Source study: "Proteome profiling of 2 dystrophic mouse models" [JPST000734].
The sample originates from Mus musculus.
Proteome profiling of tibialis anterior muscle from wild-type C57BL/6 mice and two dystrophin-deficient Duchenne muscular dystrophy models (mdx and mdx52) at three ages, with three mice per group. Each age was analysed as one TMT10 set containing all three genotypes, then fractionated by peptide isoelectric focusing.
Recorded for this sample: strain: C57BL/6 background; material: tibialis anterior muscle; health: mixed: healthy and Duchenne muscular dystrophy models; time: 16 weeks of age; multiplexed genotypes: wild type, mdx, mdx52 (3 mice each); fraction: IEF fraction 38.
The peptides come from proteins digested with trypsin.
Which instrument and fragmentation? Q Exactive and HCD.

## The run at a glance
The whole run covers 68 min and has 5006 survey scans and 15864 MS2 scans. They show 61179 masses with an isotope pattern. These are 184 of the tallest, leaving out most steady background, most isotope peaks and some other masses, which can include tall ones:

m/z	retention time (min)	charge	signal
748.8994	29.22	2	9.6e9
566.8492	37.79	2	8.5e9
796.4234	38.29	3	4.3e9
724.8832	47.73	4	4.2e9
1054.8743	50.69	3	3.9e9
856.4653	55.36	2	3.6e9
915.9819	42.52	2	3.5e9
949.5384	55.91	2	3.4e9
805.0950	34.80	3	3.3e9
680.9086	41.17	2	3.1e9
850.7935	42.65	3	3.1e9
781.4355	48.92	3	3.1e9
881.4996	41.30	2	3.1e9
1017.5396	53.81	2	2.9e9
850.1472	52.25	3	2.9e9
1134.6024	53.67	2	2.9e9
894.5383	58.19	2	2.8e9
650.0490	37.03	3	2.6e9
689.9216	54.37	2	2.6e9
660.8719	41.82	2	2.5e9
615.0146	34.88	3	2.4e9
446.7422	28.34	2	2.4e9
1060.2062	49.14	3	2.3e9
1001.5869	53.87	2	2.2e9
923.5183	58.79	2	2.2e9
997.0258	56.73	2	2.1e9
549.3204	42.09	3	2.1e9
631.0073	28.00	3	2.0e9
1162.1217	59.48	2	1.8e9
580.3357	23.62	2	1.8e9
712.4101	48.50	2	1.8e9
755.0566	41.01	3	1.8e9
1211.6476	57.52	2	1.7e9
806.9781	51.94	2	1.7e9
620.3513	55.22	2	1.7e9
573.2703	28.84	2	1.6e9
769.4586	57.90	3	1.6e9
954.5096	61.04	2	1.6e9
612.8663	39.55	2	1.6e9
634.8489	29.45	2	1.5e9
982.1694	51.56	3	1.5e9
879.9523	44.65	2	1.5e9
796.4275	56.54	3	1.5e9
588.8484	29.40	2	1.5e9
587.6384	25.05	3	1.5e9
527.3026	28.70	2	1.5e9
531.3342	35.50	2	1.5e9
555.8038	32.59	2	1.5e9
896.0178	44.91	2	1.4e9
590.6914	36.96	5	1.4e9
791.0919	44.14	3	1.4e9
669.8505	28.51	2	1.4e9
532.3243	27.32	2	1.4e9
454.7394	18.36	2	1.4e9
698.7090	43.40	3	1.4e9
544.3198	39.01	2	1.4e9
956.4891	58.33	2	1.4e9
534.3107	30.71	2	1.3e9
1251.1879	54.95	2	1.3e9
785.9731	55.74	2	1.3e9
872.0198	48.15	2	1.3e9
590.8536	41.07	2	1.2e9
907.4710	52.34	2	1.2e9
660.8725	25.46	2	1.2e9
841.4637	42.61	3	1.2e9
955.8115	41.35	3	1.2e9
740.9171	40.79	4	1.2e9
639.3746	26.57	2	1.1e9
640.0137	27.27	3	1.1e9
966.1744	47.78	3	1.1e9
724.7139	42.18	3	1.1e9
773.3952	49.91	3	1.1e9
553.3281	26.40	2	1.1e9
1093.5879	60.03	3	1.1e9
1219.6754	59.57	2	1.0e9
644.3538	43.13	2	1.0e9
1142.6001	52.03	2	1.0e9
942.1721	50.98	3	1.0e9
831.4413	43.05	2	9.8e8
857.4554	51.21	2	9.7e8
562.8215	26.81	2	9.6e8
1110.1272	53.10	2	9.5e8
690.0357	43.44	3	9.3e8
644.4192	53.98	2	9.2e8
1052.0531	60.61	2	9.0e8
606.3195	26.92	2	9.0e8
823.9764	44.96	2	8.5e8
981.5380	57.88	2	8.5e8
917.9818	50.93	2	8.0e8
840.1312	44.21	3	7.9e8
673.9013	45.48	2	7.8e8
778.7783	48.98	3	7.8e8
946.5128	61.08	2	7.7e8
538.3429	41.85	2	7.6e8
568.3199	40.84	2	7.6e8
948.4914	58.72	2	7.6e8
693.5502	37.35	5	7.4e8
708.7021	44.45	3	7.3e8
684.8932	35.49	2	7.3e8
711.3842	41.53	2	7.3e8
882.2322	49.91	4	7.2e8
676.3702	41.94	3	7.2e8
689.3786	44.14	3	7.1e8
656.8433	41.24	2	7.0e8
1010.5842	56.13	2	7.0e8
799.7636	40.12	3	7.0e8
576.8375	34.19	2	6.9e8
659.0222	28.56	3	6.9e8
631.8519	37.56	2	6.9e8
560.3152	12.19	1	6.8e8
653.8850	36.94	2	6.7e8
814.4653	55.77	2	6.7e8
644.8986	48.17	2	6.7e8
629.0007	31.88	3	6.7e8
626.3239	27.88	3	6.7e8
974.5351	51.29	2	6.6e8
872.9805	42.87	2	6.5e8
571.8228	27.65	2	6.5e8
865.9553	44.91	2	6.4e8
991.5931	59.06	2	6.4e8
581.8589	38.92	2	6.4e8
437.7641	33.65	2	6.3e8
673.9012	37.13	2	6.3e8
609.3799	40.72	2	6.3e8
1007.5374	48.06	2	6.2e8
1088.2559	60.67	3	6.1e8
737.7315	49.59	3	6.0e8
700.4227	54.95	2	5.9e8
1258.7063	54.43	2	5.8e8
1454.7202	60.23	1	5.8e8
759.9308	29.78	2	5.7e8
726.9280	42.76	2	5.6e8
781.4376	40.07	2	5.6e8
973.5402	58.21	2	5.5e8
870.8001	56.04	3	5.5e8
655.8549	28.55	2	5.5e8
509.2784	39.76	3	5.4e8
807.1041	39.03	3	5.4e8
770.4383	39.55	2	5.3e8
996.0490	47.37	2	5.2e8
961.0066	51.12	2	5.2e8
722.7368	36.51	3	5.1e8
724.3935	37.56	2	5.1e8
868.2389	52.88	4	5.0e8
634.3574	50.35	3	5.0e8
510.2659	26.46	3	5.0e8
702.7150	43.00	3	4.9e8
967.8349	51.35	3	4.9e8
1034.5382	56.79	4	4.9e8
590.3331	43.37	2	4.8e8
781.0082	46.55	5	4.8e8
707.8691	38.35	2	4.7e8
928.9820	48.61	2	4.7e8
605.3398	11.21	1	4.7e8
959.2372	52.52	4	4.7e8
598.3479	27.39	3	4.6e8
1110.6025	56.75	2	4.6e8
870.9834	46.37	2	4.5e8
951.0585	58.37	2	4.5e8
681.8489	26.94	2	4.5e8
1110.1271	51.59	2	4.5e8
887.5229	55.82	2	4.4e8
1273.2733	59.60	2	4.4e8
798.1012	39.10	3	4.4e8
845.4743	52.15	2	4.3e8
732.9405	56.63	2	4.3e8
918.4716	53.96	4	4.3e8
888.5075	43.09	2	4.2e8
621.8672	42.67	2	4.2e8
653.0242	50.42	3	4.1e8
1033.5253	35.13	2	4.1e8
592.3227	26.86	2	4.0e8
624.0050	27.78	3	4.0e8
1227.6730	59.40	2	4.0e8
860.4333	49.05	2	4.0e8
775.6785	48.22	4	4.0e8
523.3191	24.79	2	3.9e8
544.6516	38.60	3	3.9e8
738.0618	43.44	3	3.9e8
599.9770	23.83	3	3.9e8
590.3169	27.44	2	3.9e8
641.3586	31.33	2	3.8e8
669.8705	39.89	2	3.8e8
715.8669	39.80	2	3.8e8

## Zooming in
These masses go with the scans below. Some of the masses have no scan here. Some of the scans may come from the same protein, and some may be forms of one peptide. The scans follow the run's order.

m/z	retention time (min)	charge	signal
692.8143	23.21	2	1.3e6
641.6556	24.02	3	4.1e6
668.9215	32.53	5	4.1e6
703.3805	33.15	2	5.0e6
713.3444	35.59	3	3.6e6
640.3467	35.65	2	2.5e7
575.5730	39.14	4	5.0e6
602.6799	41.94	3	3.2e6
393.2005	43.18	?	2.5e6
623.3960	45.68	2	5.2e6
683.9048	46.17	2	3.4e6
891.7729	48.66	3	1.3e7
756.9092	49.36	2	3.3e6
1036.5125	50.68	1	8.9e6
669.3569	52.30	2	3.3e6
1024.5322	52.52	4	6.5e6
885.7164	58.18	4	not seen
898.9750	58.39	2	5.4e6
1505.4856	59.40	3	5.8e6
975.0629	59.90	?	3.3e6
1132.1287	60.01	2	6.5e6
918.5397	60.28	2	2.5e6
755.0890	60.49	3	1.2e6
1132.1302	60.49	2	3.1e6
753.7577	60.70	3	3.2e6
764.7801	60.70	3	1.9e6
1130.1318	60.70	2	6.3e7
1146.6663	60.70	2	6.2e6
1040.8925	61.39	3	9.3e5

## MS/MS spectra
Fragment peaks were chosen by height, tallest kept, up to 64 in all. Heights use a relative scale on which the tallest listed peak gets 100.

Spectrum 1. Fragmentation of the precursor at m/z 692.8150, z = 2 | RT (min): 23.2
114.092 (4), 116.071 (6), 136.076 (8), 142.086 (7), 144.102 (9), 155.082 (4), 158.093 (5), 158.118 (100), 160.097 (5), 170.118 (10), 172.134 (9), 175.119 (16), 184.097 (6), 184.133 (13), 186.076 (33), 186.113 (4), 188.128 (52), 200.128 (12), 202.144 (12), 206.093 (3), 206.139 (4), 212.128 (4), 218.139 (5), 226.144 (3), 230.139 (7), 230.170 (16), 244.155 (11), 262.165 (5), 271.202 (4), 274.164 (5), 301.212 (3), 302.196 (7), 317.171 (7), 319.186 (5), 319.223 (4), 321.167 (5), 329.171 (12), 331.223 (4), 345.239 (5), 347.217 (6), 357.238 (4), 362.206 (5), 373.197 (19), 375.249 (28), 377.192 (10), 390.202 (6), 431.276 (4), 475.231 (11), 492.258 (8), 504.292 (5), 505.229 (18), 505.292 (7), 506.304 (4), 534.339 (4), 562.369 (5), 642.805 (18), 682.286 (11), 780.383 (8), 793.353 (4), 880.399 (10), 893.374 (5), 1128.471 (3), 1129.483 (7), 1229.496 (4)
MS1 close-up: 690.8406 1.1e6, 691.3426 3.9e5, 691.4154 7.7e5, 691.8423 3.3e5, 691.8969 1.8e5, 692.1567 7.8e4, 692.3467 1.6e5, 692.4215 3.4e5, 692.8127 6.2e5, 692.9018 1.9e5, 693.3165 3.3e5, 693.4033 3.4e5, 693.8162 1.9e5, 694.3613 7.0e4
Peptide matches:
- [TMT6plex]-C[Carbamidomethyl]DC[Carbamidomethyl]K[Succinyl]PGYR (uncertain)
Protein: Fibrillin-1 (Fbn1, Q61554), if the peptide is right
Fragment annotation:
136.076 → imm. Y
158.093 → y1-17
175.119 → y1
230.170 → whole tag
362.206 → a1
377.192 → y3-18
390.202 → b1
475.231 → y4-17
492.258 → y4
505.229 → b2
880.399 → y6
893.374 → b4

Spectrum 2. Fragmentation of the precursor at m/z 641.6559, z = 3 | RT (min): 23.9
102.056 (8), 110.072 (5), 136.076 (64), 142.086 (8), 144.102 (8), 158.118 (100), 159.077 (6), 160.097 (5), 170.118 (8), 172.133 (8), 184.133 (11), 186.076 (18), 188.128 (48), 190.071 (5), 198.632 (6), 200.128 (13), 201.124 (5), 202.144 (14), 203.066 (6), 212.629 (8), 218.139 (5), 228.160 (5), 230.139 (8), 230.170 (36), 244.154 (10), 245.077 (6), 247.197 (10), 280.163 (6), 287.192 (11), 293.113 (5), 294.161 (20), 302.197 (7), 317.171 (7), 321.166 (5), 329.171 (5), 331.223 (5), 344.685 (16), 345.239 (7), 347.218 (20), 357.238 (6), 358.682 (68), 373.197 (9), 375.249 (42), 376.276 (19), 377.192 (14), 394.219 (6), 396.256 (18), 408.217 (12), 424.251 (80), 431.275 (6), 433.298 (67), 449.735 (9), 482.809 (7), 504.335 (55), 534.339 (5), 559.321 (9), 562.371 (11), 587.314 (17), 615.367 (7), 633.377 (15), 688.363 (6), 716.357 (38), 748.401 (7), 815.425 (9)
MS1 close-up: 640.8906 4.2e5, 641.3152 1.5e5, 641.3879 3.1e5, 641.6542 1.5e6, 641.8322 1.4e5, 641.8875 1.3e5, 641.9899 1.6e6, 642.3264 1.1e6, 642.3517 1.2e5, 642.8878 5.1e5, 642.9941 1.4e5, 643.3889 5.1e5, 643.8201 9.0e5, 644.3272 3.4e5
Peptide matches:
- [TMT6plex]-GHYEVTGSDDEAGK[TMT6plex] (secure)
Protein: AHNAK nucleoprotein (Ahnak, E9Q616)
Fragment annotation:
102.056 → imm. E
110.072 → imm. H
136.076 → imm. Y
159.077 → int TG
201.124 → int VT
203.066 → int SD
212.629 → b2^2
230.170 → whole tag
244.154 → y3-17^2
245.077 → int DE
287.192 → b1
293.113 → int YE
294.161 → b3^2
358.682 → b4^2
376.276 → y1
396.256 → a2
408.217 → b5^2
424.251 → b2
433.298 → y2
449.735 → b6-18^2
504.335 → y3
559.321 → a3
587.314 → b3
615.367 → y4-18
633.377 → y4
688.363 → a4
716.357 → b4
748.401 → y5
815.425 → b5

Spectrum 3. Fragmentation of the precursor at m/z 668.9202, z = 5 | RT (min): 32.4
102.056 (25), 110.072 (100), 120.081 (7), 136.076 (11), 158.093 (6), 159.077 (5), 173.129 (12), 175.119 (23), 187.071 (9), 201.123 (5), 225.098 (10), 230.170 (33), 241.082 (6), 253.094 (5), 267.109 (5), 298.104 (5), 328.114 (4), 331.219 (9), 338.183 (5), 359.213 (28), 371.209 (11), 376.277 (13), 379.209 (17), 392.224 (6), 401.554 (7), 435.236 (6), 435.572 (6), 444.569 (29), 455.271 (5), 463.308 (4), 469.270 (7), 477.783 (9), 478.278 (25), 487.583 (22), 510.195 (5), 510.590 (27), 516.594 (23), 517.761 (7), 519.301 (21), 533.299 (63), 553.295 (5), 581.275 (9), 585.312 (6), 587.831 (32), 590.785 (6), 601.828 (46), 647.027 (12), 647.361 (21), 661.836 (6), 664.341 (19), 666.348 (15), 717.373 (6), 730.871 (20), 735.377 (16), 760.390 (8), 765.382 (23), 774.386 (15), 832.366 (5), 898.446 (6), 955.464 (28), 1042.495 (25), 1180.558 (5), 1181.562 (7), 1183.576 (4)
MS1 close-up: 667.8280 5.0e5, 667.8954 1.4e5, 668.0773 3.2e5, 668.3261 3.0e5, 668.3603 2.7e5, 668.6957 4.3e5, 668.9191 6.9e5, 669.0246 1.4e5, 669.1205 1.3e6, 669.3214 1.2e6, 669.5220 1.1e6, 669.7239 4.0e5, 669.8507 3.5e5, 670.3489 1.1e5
Peptide matches:
- [TMT6plex]-EPERPVQHEESIEGEADHSGYAGEVGFR (secure)
Protein: Ubiquitin recognition factor in ER-associated degradation protein 1 (Ufd1, P70362)
Fragment annotation:
102.056 → imm. E
110.072 → imm. H
120.081 → imm. F
136.076 → imm. Y
158.093 → y1-17
159.077 → int EG-28
173.129 → int SI-28
175.119 → y1
187.071 → int EG
201.123 → int SI
225.098 → int HS
230.170 → whole tag
253.094 → int DH
267.109 → int HE
331.219 → a1
359.213 → b1
371.209 → b4^2
379.209 → y3
401.554 → b8^3
444.569 → b9^3
469.270 → b6^2
478.278 → y4
487.583 → b10^3
516.594 → b11^3
533.299 → b7^2
581.275 → y11-18^2
585.312 → b3
601.828 → b8^2
664.341 → y6
666.348 → b9^2
717.373 → y7-18
730.871 → b10^2
735.377 → y7
765.382 → b11-18^2
774.386 → b11^2
898.446 → y8
955.464 → y9
1042.495 → y10

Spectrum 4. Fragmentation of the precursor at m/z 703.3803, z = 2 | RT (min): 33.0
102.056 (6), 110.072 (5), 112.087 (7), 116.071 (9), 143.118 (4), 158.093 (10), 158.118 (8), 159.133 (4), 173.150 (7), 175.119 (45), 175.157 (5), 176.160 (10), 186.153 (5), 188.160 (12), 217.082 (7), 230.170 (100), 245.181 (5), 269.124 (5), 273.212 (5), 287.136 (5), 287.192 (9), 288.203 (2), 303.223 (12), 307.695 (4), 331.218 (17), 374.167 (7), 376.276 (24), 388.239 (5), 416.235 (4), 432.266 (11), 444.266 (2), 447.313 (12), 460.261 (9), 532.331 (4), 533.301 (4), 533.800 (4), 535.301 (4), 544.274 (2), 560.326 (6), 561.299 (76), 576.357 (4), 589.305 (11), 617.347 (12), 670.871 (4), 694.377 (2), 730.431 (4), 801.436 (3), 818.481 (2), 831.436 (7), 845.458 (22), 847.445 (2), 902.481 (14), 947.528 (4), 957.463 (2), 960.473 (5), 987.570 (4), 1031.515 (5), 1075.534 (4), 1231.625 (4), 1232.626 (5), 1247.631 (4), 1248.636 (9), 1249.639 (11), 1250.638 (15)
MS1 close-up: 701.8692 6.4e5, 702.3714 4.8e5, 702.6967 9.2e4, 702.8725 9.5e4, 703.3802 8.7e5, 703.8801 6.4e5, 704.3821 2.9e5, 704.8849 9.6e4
Peptide matches:
- [TMT6plex]-TTQGLDGLSER (secure)
Protein: Fructose-bisphosphate aldolase A (Aldoa, P05064)
Fragment annotation:
102.056 → imm. E
112.087 → imm. R-17
158.093 → y1-17
175.119 → y1
217.082 → int SE
230.170 → whole tag
287.136 → y2-17
303.223 → a1
331.218 → b1
374.167 → y3-17
432.266 → b2
532.331 → a3
544.274 → y5-17
560.326 → b3
561.299 → y5
617.347 → b4
694.377 → precursor-18^2
730.431 → b5
845.458 → b6
902.481 → b7
957.463 → y9-17
1075.534 → y10

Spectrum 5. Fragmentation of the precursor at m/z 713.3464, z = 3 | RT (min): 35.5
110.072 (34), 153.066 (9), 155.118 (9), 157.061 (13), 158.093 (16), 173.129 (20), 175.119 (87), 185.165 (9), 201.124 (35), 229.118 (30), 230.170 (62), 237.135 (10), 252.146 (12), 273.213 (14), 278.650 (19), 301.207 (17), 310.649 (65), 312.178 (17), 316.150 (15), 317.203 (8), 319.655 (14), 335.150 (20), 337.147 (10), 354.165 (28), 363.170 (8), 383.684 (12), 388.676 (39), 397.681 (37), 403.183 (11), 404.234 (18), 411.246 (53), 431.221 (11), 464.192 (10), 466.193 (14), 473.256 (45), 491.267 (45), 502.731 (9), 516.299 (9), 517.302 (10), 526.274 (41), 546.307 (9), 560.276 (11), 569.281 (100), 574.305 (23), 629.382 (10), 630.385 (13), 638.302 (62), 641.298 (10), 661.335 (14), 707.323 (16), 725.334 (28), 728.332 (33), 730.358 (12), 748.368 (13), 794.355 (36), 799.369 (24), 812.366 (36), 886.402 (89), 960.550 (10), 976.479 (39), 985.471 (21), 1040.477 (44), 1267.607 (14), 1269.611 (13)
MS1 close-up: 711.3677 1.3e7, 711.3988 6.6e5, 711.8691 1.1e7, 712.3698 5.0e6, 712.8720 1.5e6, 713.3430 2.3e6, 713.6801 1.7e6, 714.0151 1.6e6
Peptide matches:
- [TMT6plex]-SSSM[Oxidation]SSIDLVSASDDVHR (secure)
Protein: Ceramide transfer protein (Cert1, Q9EQG9)
Fragment annotation:
110.072 → imm. H
158.093 → y1-17
173.129 → int SI-28
175.119 → y1
201.124 → int SI
229.118 → int ID
230.170 → whole tag
237.135 → int VH
312.178 → y2
316.150 → int SID
317.203 → b1
403.183 → int SSID
404.234 → b2
411.246 → y3
473.256 → b3-18
491.267 → b3
526.274 → y4
574.305 → b4-64
638.302 → b4
641.298 → y5
661.335 → b5-64
707.323 → b5-18
725.334 → b5
728.332 → y6
748.368 → b6-64
794.355 → b6-18
799.369 → y7
812.366 → b6
886.402 → y8
976.479 → b8-64
985.471 → y9
1040.477 → b8

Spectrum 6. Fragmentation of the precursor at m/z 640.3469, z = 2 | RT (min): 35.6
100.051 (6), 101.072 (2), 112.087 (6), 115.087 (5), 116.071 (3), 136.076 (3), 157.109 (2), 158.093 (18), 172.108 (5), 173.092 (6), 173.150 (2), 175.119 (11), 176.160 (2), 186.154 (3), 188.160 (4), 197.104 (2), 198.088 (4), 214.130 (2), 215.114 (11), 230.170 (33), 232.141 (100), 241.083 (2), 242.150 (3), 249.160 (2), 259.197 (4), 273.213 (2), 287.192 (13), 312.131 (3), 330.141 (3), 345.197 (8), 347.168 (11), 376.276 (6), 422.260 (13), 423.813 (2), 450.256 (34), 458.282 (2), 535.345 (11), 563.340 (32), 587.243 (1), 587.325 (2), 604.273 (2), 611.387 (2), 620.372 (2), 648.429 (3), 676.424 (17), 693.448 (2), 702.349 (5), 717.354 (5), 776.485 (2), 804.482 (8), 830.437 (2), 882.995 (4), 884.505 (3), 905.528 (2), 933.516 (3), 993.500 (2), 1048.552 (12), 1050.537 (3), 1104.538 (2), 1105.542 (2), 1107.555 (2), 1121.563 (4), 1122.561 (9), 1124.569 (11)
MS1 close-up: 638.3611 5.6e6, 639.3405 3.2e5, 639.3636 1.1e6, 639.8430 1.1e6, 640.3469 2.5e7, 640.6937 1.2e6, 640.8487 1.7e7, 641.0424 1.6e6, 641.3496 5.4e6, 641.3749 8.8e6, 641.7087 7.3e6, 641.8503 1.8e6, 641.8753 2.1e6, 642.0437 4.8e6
Peptide matches:
- [TMT6plex]-GYILQEDGR (secure)
Protein: Fibrillin-1 (Fbn1, Q61554)
Fragment annotation:
101.072 → imm. Q
112.087 → imm. R-17
136.076 → imm. Y
157.109 → y1-18
158.093 → y1-17
175.119 → y1
214.130 → y2-18
215.114 → y2-17
230.170 → whole tag
232.141 → y2
242.150 → int LQ
259.197 → a1
287.192 → b1
330.141 → y3-17
347.168 → y3
422.260 → a2
450.256 → b2
535.345 → a3
563.340 → b3
587.243 → y5-17
604.273 → y5
648.429 → a4
676.424 → b4
717.354 → y6
776.485 → a5
804.482 → b5
830.437 → y7
905.528 → a6
933.516 → b6
993.500 → y8
1048.552 → b7

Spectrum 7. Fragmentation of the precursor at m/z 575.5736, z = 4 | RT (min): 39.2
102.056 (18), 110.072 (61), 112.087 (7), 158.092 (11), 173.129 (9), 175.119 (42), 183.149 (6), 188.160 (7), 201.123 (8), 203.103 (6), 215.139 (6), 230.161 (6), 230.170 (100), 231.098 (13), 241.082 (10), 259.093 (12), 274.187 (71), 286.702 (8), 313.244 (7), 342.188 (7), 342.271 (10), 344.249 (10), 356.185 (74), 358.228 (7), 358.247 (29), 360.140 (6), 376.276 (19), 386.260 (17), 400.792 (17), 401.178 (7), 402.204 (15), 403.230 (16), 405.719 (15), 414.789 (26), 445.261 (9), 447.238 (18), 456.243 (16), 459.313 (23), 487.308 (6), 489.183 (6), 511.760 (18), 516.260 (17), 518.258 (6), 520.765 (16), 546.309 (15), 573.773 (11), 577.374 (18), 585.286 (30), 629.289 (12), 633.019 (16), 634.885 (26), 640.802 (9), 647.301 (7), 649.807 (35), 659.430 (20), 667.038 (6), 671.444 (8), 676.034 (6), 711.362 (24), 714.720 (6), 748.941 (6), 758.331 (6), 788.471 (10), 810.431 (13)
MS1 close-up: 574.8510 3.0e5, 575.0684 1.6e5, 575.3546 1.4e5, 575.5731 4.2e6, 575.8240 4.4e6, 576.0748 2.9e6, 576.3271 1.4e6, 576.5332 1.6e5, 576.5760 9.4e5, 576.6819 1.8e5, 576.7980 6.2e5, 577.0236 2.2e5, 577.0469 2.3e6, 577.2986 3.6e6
Peptide matches:
- [TMT6plex]-QK[TMT6plex]LPLDDLDREDEVR (secure)
Protein: Nuclear pore complex protein Nup107 (Nup107, Q8BH74)
Fragment annotation:
102.056 → imm. E
112.087 → imm. R-17
158.092 → y1-17
175.119 → y1
230.170 → whole tag
274.187 → y2
358.228 → b1
358.247 → b2^2
401.178 → int DRE
402.204 → y6^2
403.230 → y3
414.789 → b3^2
516.260 → y8^2
518.258 → y4
573.773 → y9^2
577.374 → b6^2
629.289 → y5-18
633.019 → b12^3
634.885 → b7^2
647.301 → y5
676.034 → b13^3
748.941 → b9^2

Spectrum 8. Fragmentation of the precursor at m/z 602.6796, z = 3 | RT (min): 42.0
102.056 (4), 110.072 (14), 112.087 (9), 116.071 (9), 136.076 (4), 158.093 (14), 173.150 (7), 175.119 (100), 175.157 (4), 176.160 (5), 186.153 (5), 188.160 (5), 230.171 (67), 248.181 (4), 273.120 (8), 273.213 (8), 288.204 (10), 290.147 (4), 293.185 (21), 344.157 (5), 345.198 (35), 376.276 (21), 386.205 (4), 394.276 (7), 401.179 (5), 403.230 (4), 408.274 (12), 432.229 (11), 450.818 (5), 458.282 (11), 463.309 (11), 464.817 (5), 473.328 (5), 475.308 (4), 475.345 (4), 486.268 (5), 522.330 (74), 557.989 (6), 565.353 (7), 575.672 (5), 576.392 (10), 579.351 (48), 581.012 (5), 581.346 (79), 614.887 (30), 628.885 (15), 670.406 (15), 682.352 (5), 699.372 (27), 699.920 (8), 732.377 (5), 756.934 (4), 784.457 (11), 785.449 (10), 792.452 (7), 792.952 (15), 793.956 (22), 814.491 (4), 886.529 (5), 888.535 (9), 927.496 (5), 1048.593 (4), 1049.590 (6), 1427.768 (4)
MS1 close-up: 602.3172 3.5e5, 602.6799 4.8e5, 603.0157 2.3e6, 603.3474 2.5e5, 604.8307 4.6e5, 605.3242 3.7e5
Peptide matches:
- [TMT6plex]-DLK[TMT6plex]LDNVM[Oxidation]LDR (secure)
Protein: Protein kinase C delta type (Prkcd, P28867)
Fragment annotation:
112.087 → imm. R-17
158.093 → y1-17
175.119 → y1
230.171 → whole tag
273.120 → y2-17
290.147 → y2
345.198 → b1
386.205 → y3-17
403.230 → y3
408.274 → b3^2
458.282 → b2
464.817 → b4^2
486.268 → y4-64
522.330 → b5^2
579.351 → b6^2
581.346 → precursor-64^3
628.885 → b7^2
927.496 → y8-64

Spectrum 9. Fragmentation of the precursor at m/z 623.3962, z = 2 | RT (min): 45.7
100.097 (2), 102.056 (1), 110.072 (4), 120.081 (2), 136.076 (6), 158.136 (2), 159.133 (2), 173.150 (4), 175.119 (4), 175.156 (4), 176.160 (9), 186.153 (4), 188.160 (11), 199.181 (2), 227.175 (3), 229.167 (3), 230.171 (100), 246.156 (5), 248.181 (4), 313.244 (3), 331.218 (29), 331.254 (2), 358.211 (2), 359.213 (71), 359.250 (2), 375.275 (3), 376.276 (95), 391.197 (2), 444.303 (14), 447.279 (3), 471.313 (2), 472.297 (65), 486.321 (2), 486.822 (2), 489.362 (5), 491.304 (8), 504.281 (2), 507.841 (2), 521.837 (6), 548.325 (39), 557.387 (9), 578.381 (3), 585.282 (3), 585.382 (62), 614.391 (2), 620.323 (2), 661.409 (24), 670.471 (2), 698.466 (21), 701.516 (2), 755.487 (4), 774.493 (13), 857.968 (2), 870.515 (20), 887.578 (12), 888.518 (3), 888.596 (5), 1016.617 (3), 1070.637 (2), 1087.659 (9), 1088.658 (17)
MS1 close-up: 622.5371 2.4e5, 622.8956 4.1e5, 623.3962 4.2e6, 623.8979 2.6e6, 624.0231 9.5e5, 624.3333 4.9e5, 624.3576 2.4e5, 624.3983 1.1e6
Peptide matches:
- [TMT6plex]-ELLIGDK[TMT6plex] (secure)
Protein: Periostin (Postn, Q62009)
Fragment annotation:
102.056 → imm. E
199.181 → int LL-28
227.175 → int LL
230.171 → whole tag
331.218 → a1
359.213 → b1
359.250 → y1-17
376.276 → y1
444.303 → a2
472.297 → b2
491.304 → y2
548.325 → y3
557.387 → a3
585.382 → b3
614.391 → precursor-18^2
661.409 → y4
670.471 → a4
698.466 → b4
755.487 → b5
774.493 → y5
870.515 → b6
887.578 → y6

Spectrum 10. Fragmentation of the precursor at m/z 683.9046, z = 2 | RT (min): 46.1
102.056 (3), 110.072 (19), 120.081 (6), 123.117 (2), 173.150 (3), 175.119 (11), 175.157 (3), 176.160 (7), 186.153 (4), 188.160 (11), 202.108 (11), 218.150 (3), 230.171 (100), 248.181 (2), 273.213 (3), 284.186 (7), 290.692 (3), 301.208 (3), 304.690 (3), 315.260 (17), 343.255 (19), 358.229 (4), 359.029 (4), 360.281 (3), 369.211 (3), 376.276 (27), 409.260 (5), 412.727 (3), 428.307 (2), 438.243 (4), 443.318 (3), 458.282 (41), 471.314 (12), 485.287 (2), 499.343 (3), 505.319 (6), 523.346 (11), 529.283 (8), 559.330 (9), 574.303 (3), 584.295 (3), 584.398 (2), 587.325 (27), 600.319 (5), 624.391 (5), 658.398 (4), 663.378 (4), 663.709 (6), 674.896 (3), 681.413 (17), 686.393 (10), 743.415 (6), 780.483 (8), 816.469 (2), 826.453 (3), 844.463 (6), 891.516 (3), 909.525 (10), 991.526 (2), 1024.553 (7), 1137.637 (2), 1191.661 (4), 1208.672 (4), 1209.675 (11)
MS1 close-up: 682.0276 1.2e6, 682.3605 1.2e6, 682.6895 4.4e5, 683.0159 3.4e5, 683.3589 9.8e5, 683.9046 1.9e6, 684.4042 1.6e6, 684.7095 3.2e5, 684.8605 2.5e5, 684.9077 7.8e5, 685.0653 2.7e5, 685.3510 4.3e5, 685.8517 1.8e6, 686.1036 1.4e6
Peptide matches:
- [TMT6plex]-IDEVGTFK[TMT6plex] (secure)
Protein: Myelin protein P0 (Mpz, A0A5F8MPM4)
Fragment annotation:
102.056 → imm. E
120.081 → imm. F
230.171 → whole tag
315.260 → a1
343.255 → b1
376.276 → y1
458.282 → b2
523.346 → y2
559.330 → a3
587.325 → b3
624.391 → y3
658.398 → a4
674.896 → precursor-18^2
681.413 → y4
686.393 → b4
743.415 → b5
780.483 → y5
816.469 → a6
826.453 → b6-18
844.463 → b6
891.516 → y6-18
909.525 → y6
991.526 → b7
1024.553 → y7

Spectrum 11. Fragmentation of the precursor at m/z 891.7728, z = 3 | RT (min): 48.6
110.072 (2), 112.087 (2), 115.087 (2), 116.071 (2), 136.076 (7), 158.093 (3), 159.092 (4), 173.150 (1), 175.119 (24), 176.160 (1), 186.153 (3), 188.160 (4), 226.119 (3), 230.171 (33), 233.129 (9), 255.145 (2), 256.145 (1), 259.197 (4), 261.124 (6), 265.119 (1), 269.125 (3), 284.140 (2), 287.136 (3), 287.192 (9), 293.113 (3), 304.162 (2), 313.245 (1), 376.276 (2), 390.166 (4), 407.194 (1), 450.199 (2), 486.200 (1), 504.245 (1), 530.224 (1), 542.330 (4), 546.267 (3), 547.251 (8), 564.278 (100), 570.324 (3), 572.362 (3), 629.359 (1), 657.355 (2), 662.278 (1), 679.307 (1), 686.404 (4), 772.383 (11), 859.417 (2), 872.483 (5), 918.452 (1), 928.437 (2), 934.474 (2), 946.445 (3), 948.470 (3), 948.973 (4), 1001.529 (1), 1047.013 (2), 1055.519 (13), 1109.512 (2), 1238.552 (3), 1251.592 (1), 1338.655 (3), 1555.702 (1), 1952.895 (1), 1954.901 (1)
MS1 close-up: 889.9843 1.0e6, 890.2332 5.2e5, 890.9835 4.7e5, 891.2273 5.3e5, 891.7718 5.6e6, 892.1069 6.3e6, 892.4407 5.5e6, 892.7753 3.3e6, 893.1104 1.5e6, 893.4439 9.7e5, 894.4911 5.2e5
Peptide matches:
- [TMT6plex]-GPWSDSSYEWNK[TMT6plex]VDPYER (secure)
Protein: Calpain-1 catalytic subunit (Capn1, O35350)
Fragment annotation:
112.087 → imm. R-17
136.076 → imm. Y
158.093 → y1-17
159.092 → imm. W
175.119 → y1
230.171 → whole tag
233.129 → int PY-28
256.145 → int PW-28
259.197 → a1
261.124 → int PY
265.119 → int YE-28
284.140 → int PW
287.136 → y2-17
287.192 → b1
293.113 → int YE
304.162 → y2
390.166 → int PYE
450.199 → y3-17
486.200 → int PWSD
542.330 → a3
546.267 → y4-18
547.251 → y4-17
564.278 → y4
570.324 → b3
572.362 → int K[TMT6plex]VD
629.359 → a4
657.355 → b4
662.278 → y5-17
679.307 → y5
686.404 → int NK[TMT6plex]VD
772.383 → b5
859.417 → b6
918.452 → a7
928.437 → b7-18
946.445 → b7
948.470 → b12^2
948.973 → b12^2 13C
1047.013 → b14-17^2
1055.519 → b14^2
1109.512 → b8
1238.552 → b9

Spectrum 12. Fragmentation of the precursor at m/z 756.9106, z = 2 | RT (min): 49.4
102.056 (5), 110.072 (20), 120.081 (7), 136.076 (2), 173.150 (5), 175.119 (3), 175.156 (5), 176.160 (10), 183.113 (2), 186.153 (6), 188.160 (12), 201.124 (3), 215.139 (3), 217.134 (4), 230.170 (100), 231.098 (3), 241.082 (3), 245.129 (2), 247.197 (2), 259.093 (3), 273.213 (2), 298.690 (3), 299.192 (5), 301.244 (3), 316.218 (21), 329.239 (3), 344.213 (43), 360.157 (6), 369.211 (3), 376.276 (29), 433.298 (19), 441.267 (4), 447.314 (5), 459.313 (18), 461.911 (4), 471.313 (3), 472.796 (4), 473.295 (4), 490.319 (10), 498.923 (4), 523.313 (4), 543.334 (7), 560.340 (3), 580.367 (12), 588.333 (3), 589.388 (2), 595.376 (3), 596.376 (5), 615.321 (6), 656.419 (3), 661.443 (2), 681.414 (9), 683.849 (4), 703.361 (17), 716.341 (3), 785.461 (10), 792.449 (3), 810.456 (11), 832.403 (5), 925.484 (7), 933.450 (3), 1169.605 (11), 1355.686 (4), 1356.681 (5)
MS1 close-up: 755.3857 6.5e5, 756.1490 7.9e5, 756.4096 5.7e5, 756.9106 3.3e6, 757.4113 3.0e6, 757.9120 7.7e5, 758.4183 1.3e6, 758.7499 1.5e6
Peptide matches:
- [TMT6plex]-NPFDETFGK[TMT6plex] (secure)
Protein: Inner nuclear membrane protein Man1 (Lemd3, Q9WU40)
Fragment annotation:
102.056 → imm. E
120.081 → imm. F
230.170 → whole tag
316.218 → a1
344.213 → b1
360.157 → int PFD
376.276 → y1
433.298 → y2
441.267 → b2
560.340 → a3
580.367 → y3
588.333 → b3
681.414 → y4
703.361 → b4
792.449 → y5-18
810.456 → y5
832.403 → b5
925.484 → y6
933.450 → b6
1169.605 → y8

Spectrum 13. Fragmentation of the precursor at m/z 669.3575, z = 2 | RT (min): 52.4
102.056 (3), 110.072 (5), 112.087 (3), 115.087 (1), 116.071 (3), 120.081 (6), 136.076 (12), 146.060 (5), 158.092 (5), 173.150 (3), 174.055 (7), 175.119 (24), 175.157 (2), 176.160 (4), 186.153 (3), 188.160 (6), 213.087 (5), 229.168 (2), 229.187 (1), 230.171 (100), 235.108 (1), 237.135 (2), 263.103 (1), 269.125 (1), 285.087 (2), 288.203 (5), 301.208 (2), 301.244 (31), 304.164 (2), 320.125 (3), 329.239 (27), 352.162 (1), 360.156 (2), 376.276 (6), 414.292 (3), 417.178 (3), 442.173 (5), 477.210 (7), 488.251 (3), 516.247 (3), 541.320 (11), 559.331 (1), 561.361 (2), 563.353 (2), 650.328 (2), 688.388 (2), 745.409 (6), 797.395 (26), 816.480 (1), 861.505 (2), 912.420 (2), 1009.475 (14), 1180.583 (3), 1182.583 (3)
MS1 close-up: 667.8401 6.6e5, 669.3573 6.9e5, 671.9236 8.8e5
Peptide matches:
- [TMT6plex]-VPDFGVW[Trp->Kynurenin]ER (probable)
Protein: Phosphorylase b kinase regulatory subunit beta (Phkb, Q7TSH2)
Fragment annotation:
102.056 → imm. E
112.087 → imm. R-17
120.081 → imm. F
158.092 → y1-17
175.119 → y1
213.087 → int PD
230.171 → whole tag
235.108 → int DF-28
263.103 → int DF
301.244 → a1
304.164 → y2
320.125 → int W[Trp->Kynurenin]E
329.239 → b1
360.156 → int PDF
417.178 → int PDFG
477.210 → y3-17
516.247 → int PDFGV
541.320 → b3
650.328 → y5
688.388 → b4
745.409 → b5
797.395 → y6
912.420 → y7
1009.475 → y8

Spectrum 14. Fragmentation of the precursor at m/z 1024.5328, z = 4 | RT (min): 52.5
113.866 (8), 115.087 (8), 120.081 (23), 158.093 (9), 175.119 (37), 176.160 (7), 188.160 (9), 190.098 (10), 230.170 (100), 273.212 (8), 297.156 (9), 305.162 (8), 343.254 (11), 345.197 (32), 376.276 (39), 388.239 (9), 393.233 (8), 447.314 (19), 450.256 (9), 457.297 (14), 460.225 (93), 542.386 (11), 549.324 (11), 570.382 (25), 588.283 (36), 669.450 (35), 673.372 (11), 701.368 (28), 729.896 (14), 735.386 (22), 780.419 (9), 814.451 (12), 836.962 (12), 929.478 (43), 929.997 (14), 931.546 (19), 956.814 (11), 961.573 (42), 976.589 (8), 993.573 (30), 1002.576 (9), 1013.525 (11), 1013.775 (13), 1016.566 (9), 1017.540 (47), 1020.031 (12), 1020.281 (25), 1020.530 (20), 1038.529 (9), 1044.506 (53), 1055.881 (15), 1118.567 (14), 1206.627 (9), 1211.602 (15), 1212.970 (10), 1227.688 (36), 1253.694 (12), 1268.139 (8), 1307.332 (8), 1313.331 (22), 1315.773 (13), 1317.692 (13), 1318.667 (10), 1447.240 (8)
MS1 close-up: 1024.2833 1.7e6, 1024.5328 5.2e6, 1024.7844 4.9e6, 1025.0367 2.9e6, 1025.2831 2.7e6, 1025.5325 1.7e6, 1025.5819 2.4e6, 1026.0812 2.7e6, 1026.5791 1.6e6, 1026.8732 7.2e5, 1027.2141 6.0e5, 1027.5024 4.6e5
Peptide matches:
- [TMT6plex]-DDQLLDDGK[TMT6plex]TLGEC[Carbamidomethyl]GFTSQTARPQAPATVGLAFR selected as M+1 (probable)
Protein: Elongin-B (Elob, P62869)
Fragment annotation:
120.081 → imm. F
158.093 → y1-17
175.119 → y1
230.170 → whole tag
297.156 → int PQA
305.162 → y2-17
345.197 → b1
460.225 → b2
588.283 → b3
673.372 → a4
701.368 → b4
729.896 → b9^2
780.419 → b10^2
814.451 → b5
836.962 → b11^2
929.478 → b6
929.997 → b13^2
931.546 → y9
1002.576 → y10
1017.540 → y27^3
1020.031 → precursor-17^4
1020.281 → precursor-17^4 13C
1020.530 → precursor-17^4 13C2
1038.529 → b15^2
1044.506 → b7
1055.881 → y28^3
1118.567 → y21^2
1211.602 → y23^2
1227.688 → y12
1268.139 → y24^2
1307.332 → b33^3
1318.667 → y25^2

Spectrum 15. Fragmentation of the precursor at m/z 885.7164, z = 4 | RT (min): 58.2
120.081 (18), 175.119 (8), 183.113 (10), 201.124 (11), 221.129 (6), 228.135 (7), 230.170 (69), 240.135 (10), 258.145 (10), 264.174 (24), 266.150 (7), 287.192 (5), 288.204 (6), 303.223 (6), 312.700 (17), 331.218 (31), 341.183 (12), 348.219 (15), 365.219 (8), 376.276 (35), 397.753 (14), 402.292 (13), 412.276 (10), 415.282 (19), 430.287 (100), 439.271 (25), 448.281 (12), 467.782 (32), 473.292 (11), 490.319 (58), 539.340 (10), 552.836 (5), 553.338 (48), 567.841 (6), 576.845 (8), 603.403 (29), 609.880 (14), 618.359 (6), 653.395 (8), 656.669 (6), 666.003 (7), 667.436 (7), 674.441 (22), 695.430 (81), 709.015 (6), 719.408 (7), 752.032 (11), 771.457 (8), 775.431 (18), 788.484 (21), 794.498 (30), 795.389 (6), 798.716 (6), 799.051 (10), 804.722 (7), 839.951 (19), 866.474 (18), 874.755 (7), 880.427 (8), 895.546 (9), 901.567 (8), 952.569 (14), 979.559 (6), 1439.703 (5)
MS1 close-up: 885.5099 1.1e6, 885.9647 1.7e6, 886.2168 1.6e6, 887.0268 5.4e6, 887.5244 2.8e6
Peptide matches:
- [TMT6plex]-TVPPAVTGVTFLSGGQSEEEASINLNAINK[TMT6plex] with a potassium ion in place of a proton (+37.956 Da); the site is not settled (uncertain)
Protein: Fructose-bisphosphate aldolase A (Aldoa, P05064), if the peptide is right
Fragment annotation:
120.081 → imm. F
183.113 → int VT-18
201.124 → int VT
228.135 → int IN
230.170 → whole tag
240.135 → int VTG-18
258.145 → int VTG
266.150 → int PPA
303.223 → a1
331.218 → b1
365.219 → int VPPA
376.276 → y1
402.292 → a2
412.276 → b2-18
430.287 → b2
473.292 → y2-17
490.319 → y2
603.403 → y3
667.436 → a5
674.441 → y4
695.430 → b5
771.457 → y5-17
788.484 → y5
794.498 → b6
895.546 → b7
901.567 → y6
952.569 → b8

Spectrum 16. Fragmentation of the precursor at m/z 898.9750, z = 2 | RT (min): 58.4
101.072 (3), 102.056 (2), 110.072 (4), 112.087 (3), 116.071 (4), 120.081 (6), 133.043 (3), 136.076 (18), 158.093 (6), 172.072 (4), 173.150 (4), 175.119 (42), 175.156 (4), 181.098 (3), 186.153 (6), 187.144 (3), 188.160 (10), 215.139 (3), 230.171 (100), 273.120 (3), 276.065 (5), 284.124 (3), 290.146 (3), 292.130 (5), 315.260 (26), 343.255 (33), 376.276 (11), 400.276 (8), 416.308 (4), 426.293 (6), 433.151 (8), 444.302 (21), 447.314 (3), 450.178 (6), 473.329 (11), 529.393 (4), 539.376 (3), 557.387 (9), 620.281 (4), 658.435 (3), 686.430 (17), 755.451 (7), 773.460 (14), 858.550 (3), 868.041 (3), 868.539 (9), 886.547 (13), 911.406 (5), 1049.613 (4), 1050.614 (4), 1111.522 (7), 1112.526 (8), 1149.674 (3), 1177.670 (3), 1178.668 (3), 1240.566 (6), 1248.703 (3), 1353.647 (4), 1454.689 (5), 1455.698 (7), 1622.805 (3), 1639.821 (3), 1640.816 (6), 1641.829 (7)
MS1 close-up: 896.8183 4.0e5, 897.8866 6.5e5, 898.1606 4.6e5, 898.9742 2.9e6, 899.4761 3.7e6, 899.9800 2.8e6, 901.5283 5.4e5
Peptide matches:
- [TMT6plex]-LTLESLYQAVC[Carbamidomethyl]DR (secure)
Protein: Ubiquitin carboxyl-terminal hydrolase 4 (Usp4, P35123)
Fragment annotation:
101.072 → imm. Q
102.056 → imm. E
112.087 → imm. R-17
133.043 → imm. C(cam)
136.076 → imm. Y
158.093 → y1-17
175.119 → y1
187.144 → int TL-28
215.139 → int TL
230.171 → whole tag
273.120 → y2-17
276.065 → int C[Carbamidomethyl]D
290.146 → y2
292.130 → int YQ
315.260 → a1
343.255 → b1
416.308 → a2
426.293 → b2-18
433.151 → y3-17
444.302 → b2
450.178 → y3
529.393 → a3
539.376 → b3-18
557.387 → b3
620.281 → y5
658.435 → a4
686.430 → b4
755.451 → b5-18
773.460 → b5
858.550 → a6
868.539 → b6-18
886.547 → b6
911.406 → y7
1049.613 → b7
1050.614 → b7 13C
1111.522 → y9
1112.526 → y9 13C
1149.674 → a8
1177.670 → b8
1178.668 → b8 13C
1240.566 → y10
1248.703 → b9
1353.647 → y11
1454.689 → y12
1455.698 → y12 13C

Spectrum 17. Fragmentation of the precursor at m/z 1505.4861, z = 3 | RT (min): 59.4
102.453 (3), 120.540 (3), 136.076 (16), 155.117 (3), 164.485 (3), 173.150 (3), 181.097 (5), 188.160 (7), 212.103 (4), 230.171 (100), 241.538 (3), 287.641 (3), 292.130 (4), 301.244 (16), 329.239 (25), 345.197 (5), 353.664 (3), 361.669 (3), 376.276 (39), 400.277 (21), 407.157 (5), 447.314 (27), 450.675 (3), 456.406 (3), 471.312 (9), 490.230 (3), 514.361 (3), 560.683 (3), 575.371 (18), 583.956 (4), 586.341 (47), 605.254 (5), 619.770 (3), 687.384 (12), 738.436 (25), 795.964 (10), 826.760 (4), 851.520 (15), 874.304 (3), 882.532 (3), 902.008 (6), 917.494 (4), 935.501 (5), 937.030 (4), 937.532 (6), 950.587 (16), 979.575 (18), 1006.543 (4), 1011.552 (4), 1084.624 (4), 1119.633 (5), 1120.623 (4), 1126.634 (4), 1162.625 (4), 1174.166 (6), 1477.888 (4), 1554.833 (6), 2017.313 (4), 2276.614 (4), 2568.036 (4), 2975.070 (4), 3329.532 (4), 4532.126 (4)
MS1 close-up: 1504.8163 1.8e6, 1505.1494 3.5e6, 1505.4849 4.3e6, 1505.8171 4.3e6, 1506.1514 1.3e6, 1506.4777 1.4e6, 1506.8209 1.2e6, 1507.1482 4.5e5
Peptide matches:
- [TMT6plex]-VAADTFTALK[TMT6plex]NPNAM[Oxidation]LVNLEEGLAPTYQDVLYQAK[TMT6plex] selected as M+2 (favoured)
- [TMT6plex]-VAADTFTALK[TMT6plex]NPN[Deamidated]AM[Oxidation]LVNLEEGLAPTYQDVLYQAK[TMT6plex] selected as M+1 (outside chance)
Either deamidation, or the instrument picked a heavier isotope.
Protein: Ras GTPase-activating-like protein IQGAP1 (Iqgap1, Q9JKF1)
Fragment annotation, assuming the first:
136.076 → imm. Y
212.103 → int NP
230.171 → whole tag
292.130 → int YQ
301.244 → a1
329.239 → b1
376.276 → y1
400.277 → b2
407.157 → int YQD
447.314 → y2
471.312 → b3
490.230 → int PTYQ
575.371 → y3
586.341 → b4
605.254 → int PTYQD
687.384 → b5
738.436 → y4
795.964 → b11^2
851.520 → y5
917.494 → b7-18
935.501 → b7
937.030 → b14^2
937.532 → b14^2 13C
950.587 → y6
1006.543 → b8
1119.633 → b9
1554.833 → y11

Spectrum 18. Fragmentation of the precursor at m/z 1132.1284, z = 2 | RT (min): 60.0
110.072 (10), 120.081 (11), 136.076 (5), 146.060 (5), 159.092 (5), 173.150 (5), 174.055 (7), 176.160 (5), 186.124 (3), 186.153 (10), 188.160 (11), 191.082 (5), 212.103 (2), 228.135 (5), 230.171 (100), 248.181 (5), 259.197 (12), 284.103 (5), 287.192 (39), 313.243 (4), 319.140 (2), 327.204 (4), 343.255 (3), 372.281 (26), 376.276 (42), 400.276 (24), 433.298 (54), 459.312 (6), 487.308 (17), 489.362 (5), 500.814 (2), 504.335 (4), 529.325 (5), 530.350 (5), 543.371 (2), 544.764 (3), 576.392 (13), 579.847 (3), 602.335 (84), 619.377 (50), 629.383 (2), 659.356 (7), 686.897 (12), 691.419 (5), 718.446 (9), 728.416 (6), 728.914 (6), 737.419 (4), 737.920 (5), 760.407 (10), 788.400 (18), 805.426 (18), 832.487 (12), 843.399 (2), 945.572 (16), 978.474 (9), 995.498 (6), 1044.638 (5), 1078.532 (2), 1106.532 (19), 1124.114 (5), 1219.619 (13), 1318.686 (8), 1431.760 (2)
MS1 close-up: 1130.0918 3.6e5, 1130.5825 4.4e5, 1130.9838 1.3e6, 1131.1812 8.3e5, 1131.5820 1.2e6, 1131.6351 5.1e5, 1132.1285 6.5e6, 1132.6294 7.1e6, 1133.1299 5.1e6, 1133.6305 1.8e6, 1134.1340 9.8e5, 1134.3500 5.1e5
Peptide matches:
- [TMT6plex]-GLSDGEW[Trp->Kynurenin]QLVLNVWGK[TMT6plex] (probable)
Protein: Myoglobin (Mb, P04247)
Fragment annotation:
159.092 → imm. W
228.135 → int LN
230.171 → whole tag
259.197 → a1
287.192 → b1
319.140 → int W[Trp->Kynurenin]Q
327.204 → int VLN
372.281 → a2
376.276 → y1
400.276 → b2
433.298 → y2
459.312 → a3
487.308 → b3
602.335 → b4
619.377 → y3
659.356 → b5
718.446 → y4
760.407 → a6
788.400 → b6
832.487 → y5
945.572 → y6
978.474 → b7
1044.638 → y7
1078.532 → a8
1106.532 → b8
1219.619 → b9
1318.686 → b10
1431.760 → b11

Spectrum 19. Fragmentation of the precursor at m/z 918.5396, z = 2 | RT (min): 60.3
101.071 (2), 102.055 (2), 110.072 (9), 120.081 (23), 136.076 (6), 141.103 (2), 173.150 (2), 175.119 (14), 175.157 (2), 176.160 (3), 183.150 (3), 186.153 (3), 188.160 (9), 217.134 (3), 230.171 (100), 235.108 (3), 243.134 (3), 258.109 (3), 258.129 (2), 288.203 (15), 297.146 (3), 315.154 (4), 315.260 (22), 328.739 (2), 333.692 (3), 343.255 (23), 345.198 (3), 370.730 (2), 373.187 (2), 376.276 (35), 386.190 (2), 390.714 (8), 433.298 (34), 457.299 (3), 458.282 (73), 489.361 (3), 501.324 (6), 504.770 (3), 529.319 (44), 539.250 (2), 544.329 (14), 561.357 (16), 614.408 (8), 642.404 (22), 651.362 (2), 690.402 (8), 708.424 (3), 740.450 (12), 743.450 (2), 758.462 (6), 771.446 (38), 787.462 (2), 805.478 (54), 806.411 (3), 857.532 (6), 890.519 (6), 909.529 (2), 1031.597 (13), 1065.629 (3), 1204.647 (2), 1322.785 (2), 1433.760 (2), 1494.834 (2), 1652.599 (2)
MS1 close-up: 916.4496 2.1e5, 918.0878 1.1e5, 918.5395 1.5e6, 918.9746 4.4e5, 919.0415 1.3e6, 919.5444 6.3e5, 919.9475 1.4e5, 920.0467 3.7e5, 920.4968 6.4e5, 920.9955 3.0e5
Peptide matches:
- [TMT6plex]-IDALEFLPFQGK[TMT6plex] (secure)
Protein: tRNA (guanine(10)-N(2))-methyltransferase TRMT11 (Trmt11, Q9CWH5)
Fragment annotation:
101.071 → imm. Q
102.055 → imm. E
120.081 → imm. F
230.171 → whole tag
243.134 → int LE
315.260 → a1
343.255 → b1
373.187 → int PFQ
376.276 → y1
433.298 → y2
458.282 → b2
501.324 → a3
529.319 → b3
544.329 → y3-17
561.357 → y3
614.408 → a4
642.404 → b4
708.424 → y4
743.450 → a5
771.446 → b5
805.478 → y5
909.529 → precursor-18^2
1031.597 → b7
1065.629 → y7

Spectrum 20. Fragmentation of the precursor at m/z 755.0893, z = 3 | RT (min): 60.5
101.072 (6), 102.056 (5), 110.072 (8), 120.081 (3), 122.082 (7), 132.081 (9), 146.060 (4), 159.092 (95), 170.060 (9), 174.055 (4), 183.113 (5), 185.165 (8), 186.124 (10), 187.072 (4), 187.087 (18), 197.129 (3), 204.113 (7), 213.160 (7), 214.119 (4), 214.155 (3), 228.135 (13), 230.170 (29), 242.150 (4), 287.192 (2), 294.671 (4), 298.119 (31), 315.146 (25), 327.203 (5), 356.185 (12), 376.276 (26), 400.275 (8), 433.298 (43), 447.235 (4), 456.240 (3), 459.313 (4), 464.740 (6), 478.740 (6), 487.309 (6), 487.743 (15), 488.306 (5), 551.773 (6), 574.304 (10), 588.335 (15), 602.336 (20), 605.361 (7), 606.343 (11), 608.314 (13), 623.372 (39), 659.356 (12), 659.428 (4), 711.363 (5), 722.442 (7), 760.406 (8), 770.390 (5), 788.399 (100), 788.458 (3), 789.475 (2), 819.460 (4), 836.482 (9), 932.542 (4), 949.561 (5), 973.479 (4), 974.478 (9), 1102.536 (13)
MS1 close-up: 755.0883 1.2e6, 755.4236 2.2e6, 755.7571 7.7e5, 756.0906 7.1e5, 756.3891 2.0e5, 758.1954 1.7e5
The same neutral mass as scan 18, at another charge and at about the same time. A modification may sit on another residue here, which would move the fragments between the two sites. Shared peaks include that scan's b1, b2, b3, b4, b5, b6, y1 and y2.
Peptide matches:
- [TMT6plex]-GLSDGEWQLVLNVW[Trp->Kynurenin]GK[TMT6plex] (probable)
Protein: Myoglobin (Mb, P04247)
Fragment annotation:
101.072 → imm. Q
102.056 → imm. E
159.092 → imm. W
185.165 → int LV-28
186.124 → int NV-28
187.072 → int GE
213.160 → int LV
214.119 → int NV
214.155 → int QL-28
228.135 → int LN
230.170 → whole tag
242.150 → int QL
287.192 → b1
315.146 → int WQ
327.203 → int VLN
376.276 → y1
400.275 → b2
433.298 → y2
459.313 → a3
487.309 → b3
602.336 → b4
605.361 → y3-18
606.343 → y3-17
623.372 → y3
659.356 → b5
722.442 → y4
760.406 → a6
770.390 → b6-18
788.399 → b6
819.460 → y5-17
836.482 → y5
932.542 → y6-17
949.561 → y6
974.478 → b7
1102.536 → b8

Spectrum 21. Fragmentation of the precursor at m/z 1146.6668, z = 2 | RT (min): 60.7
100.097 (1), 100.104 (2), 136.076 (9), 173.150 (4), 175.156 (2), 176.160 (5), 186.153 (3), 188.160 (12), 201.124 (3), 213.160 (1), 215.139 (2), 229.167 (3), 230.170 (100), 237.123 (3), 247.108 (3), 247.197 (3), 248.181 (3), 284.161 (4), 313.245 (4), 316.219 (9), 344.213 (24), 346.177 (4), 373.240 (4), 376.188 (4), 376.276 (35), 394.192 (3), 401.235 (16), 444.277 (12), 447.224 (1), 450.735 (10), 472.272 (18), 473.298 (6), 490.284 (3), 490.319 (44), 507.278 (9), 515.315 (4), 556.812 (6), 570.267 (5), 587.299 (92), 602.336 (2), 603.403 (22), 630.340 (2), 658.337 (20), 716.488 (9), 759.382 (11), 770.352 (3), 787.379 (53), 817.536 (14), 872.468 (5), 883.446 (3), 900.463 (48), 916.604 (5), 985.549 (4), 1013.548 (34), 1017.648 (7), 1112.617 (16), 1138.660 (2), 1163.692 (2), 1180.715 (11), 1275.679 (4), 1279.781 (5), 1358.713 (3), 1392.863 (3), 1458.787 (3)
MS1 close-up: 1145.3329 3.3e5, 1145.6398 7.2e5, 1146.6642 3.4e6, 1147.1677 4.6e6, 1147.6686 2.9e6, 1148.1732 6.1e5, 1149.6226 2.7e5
Peptide matches:
- [TMT6plex]-NGADAELLVYTVTLINK[TMT6plex] (secure)
Protein: FH1/FH2 domain-containing protein 1 (Fhod1, Q6P9Q4)
Fragment annotation:
136.076 → imm. Y
201.124 → int TV
213.160 → int LV
215.139 → int TL
230.170 → whole tag
316.219 → a1
344.213 → b1
373.240 → a2
376.276 → y1
401.235 → b2
444.277 → a3
472.272 → b3
490.319 → y2
570.267 → b4-17
587.299 → b4
603.403 → y3
630.340 → a5
658.337 → b5
716.488 → y4
759.382 → a6
770.352 → b6-17
787.379 → b6
817.536 → y5
872.468 → a7
900.463 → b7
916.604 → y6
985.549 → a8
1013.548 → b8
1017.648 → y7
1112.617 → b9
1163.692 → y8-17
1180.715 → y8
1275.679 → b10
1279.781 → y9
1358.713 → b11-18
1392.863 → y10

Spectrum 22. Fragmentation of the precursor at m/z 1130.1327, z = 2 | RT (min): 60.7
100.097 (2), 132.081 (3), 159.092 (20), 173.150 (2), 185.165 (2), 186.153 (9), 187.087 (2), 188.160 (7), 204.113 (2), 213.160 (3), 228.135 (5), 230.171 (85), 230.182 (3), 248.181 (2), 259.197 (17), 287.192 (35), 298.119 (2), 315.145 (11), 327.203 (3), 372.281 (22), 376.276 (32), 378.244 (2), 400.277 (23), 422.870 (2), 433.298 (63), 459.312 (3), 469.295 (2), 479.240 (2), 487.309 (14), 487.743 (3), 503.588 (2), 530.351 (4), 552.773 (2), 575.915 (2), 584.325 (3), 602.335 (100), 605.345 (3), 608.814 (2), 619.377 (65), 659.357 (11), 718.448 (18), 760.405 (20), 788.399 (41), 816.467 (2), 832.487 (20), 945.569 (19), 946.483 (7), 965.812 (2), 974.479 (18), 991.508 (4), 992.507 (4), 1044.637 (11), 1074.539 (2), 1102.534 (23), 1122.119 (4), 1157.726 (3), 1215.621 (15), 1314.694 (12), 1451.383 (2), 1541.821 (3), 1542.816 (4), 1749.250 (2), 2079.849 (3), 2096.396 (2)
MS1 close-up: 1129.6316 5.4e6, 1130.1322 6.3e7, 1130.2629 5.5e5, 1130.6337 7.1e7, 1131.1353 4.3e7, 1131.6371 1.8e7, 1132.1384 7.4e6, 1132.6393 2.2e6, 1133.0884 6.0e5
Compared with scan 18, the neutral mass is about 3.99 Da lighter. Recurring here: scan 18's b6, y1, y2, y3, y4, y5, y6 and y7. Shifted by that mass: that scan's b7 to 974.479, b8 to 1102.534, b9 to 1215.621, b10 to 1314.694.
Peptide matches:
- [TMT6plex]-GLSDGEWQLVLNVWGK[TMT6plex] (secure)
Protein: Myoglobin (Mb, P04247)
Fragment annotation:
159.092 → imm. W
185.165 → int LV-28
213.160 → int LV
228.135 → int LN
230.171 → whole tag
259.197 → a1
287.192 → b1
315.145 → int WQ
327.203 → int VLN
372.281 → a2
376.276 → y1
400.277 → b2
433.298 → y2
459.312 → a3
469.295 → b3-18
487.309 → b3
584.325 → b4-18
602.335 → b4
619.377 → y3
659.357 → b5
718.448 → y4
760.405 → a6
788.399 → b6
832.487 → y5
945.569 → y6
946.483 → a7
974.479 → b7
1044.637 → y7
1074.539 → a8
1102.534 → b8
1157.726 → y8
1215.621 → b9
1314.694 → b10
1541.821 → b12
1542.816 → b12 13C

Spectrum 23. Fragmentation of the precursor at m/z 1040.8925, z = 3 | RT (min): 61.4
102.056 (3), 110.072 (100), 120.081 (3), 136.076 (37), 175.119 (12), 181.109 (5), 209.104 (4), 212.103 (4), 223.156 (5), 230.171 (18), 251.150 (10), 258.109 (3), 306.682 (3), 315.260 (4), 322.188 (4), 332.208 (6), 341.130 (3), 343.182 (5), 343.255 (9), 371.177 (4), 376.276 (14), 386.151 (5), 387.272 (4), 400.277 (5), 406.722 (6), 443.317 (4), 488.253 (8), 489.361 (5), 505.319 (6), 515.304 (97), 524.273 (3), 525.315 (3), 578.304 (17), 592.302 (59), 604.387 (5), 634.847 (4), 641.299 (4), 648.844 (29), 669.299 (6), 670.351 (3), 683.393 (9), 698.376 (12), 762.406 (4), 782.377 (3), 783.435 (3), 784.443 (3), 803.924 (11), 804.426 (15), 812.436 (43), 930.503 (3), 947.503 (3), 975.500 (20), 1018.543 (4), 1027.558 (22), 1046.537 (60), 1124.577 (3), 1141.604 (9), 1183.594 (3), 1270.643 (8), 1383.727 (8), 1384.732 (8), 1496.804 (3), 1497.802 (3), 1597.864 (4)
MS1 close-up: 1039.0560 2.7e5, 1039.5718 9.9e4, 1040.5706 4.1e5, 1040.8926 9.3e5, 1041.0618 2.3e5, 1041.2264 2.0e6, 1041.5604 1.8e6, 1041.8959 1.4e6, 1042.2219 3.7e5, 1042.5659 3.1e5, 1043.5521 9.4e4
Peptide matches:
- [TMT6plex]-LGDPAEYAHLVQTIIENPFLN[Ammonia-loss]GEVIR (favoured)
Protein: 3-hydroxyacyl-CoA dehydrogenase type-2 (Hsd17b10, O08756), if the peptide is right
Fragment annotation:
102.056 → imm. E
110.072 → imm. H
120.081 → imm. F
136.076 → imm. Y
175.119 → y1
181.109 → int AH-28
209.104 → int AH
212.103 → int NP
223.156 → int HL-28
230.171 → whole tag
251.150 → int HL
315.260 → a1
322.188 → int AHL
343.255 → b1
387.272 → y3
400.277 → b2
515.304 → b3
592.302 → b9^2
648.844 → b10^2
669.299 → int PAEYAH
670.351 → y6
683.393 → b5
698.376 → b11^2
762.406 → b12^2
783.435 → y7
784.443 → a6
803.924 → b13-18^2
804.426 → b13-18^2 13C
812.436 → b6
930.503 → y8
947.503 → a7
975.500 → b7
1018.543 → a8
1027.558 → y9
1046.537 → b8
1124.577 → y10-17
1141.604 → y10
1183.594 → b9
1270.643 → y11
1383.727 → y12
1384.732 → y12 13C
1496.804 → y13
1497.802 → y13 13C
1597.864 → y14

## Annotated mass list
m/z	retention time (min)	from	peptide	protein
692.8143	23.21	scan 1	[TMT6plex]-C[Carbamidomethyl]DC[Carbamidomethyl]K[Succinyl]PGYR (only a guess)	Fbn1, if the peptide is right
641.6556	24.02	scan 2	[TMT6plex]-GHYEVTGSDDEAGK[TMT6plex]	Ahnak
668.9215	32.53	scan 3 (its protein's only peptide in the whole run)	[TMT6plex]-EPERPVQHEESIEGEADHSGYAGEVGFR	Ufd1 (rests on one peptide)
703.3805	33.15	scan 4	[TMT6plex]-TTQGLDGLSER	Aldoa
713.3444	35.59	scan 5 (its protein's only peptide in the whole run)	[TMT6plex]-SSSM[Oxidation]SSIDLVSASDDVHR	Cert1 (rests on one peptide)
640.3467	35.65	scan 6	[TMT6plex]-GYILQEDGR	Fbn1
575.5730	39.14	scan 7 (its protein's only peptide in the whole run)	[TMT6plex]-QK[TMT6plex]LPLDDLDREDEVR	Nup107 (rests on one peptide)
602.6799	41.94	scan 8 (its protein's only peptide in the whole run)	[TMT6plex]-DLK[TMT6plex]LDNVM[Oxidation]LDR	Prkcd (rests on one peptide)
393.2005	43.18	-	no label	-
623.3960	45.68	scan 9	[TMT6plex]-ELLIGDK[TMT6plex]	Postn
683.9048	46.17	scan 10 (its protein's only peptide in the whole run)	[TMT6plex]-IDEVGTFK[TMT6plex]	Mpz (rests on one peptide)
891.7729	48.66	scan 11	[TMT6plex]-GPWSDSSYEWNK[TMT6plex]VDPYER	Capn1
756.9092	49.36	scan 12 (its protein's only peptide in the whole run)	[TMT6plex]-NPFDETFGK[TMT6plex]	Lemd3 (rests on one peptide)
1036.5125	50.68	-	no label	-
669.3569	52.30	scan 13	[TMT6plex]-VPDFGVW[Trp->Kynurenin]ER	Phkb
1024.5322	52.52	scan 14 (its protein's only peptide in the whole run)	[TMT6plex]-DDQLLDDGK[TMT6plex]TLGEC[Carbamidomethyl]GFTSQTARPQAPATVGLAFR selected as M+1	Elob (rests on one peptide)
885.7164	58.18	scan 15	[TMT6plex]-TVPPAVTGVTFLSGGQSEEEASINLNAINK[TMT6plex] and a potassium ion in place of a proton (+37.956 Da), position not fixed by the fragments (only a guess)	Aldoa, if the peptide is right
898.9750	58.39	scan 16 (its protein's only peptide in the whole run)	[TMT6plex]-LTLESLYQAVC[Carbamidomethyl]DR	Usp4 (rests on one peptide)
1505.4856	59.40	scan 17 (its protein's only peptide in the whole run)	[TMT6plex]-VAADTFTALK[TMT6plex]NPNAM[Oxidation]LVNLEEGLAPTYQDVLYQAK[TMT6plex] selected as M+2 (uncertain)	Iqgap1 (rests on one peptide)
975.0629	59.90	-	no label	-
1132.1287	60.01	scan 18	[TMT6plex]-GLSDGEW[Trp->Kynurenin]QLVLNVWGK[TMT6plex]	Mb
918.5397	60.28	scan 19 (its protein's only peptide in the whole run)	[TMT6plex]-IDALEFLPFQGK[TMT6plex]	Trmt11 (rests on one peptide)
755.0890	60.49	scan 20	[TMT6plex]-GLSDGEWQLVLNVW[Trp->Kynurenin]GK[TMT6plex]	Mb
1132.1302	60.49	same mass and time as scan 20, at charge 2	[TMT6plex]-GLSDGEWQLVLNVW[Trp->Kynurenin]GK[TMT6plex]	Mb
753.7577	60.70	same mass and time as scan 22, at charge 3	[TMT6plex]-GLSDGEWQLVLNVWGK[TMT6plex]	Mb
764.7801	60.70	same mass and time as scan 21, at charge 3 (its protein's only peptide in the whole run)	[TMT6plex]-NGADAELLVYTVTLINK[TMT6plex]	Fhod1 (rests on one peptide)
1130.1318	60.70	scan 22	[TMT6plex]-GLSDGEWQLVLNVWGK[TMT6plex]	Mb
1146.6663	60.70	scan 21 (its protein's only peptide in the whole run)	[TMT6plex]-NGADAELLVYTVTLINK[TMT6plex]	Fhod1 (rests on one peptide)
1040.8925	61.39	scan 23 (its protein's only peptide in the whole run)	[TMT6plex]-LGDPAEYAHLVQTIIENPFLN[Ammonia-loss]GEVIR (uncertain)	Hsd17b10, if the peptide is right (rests on one peptide)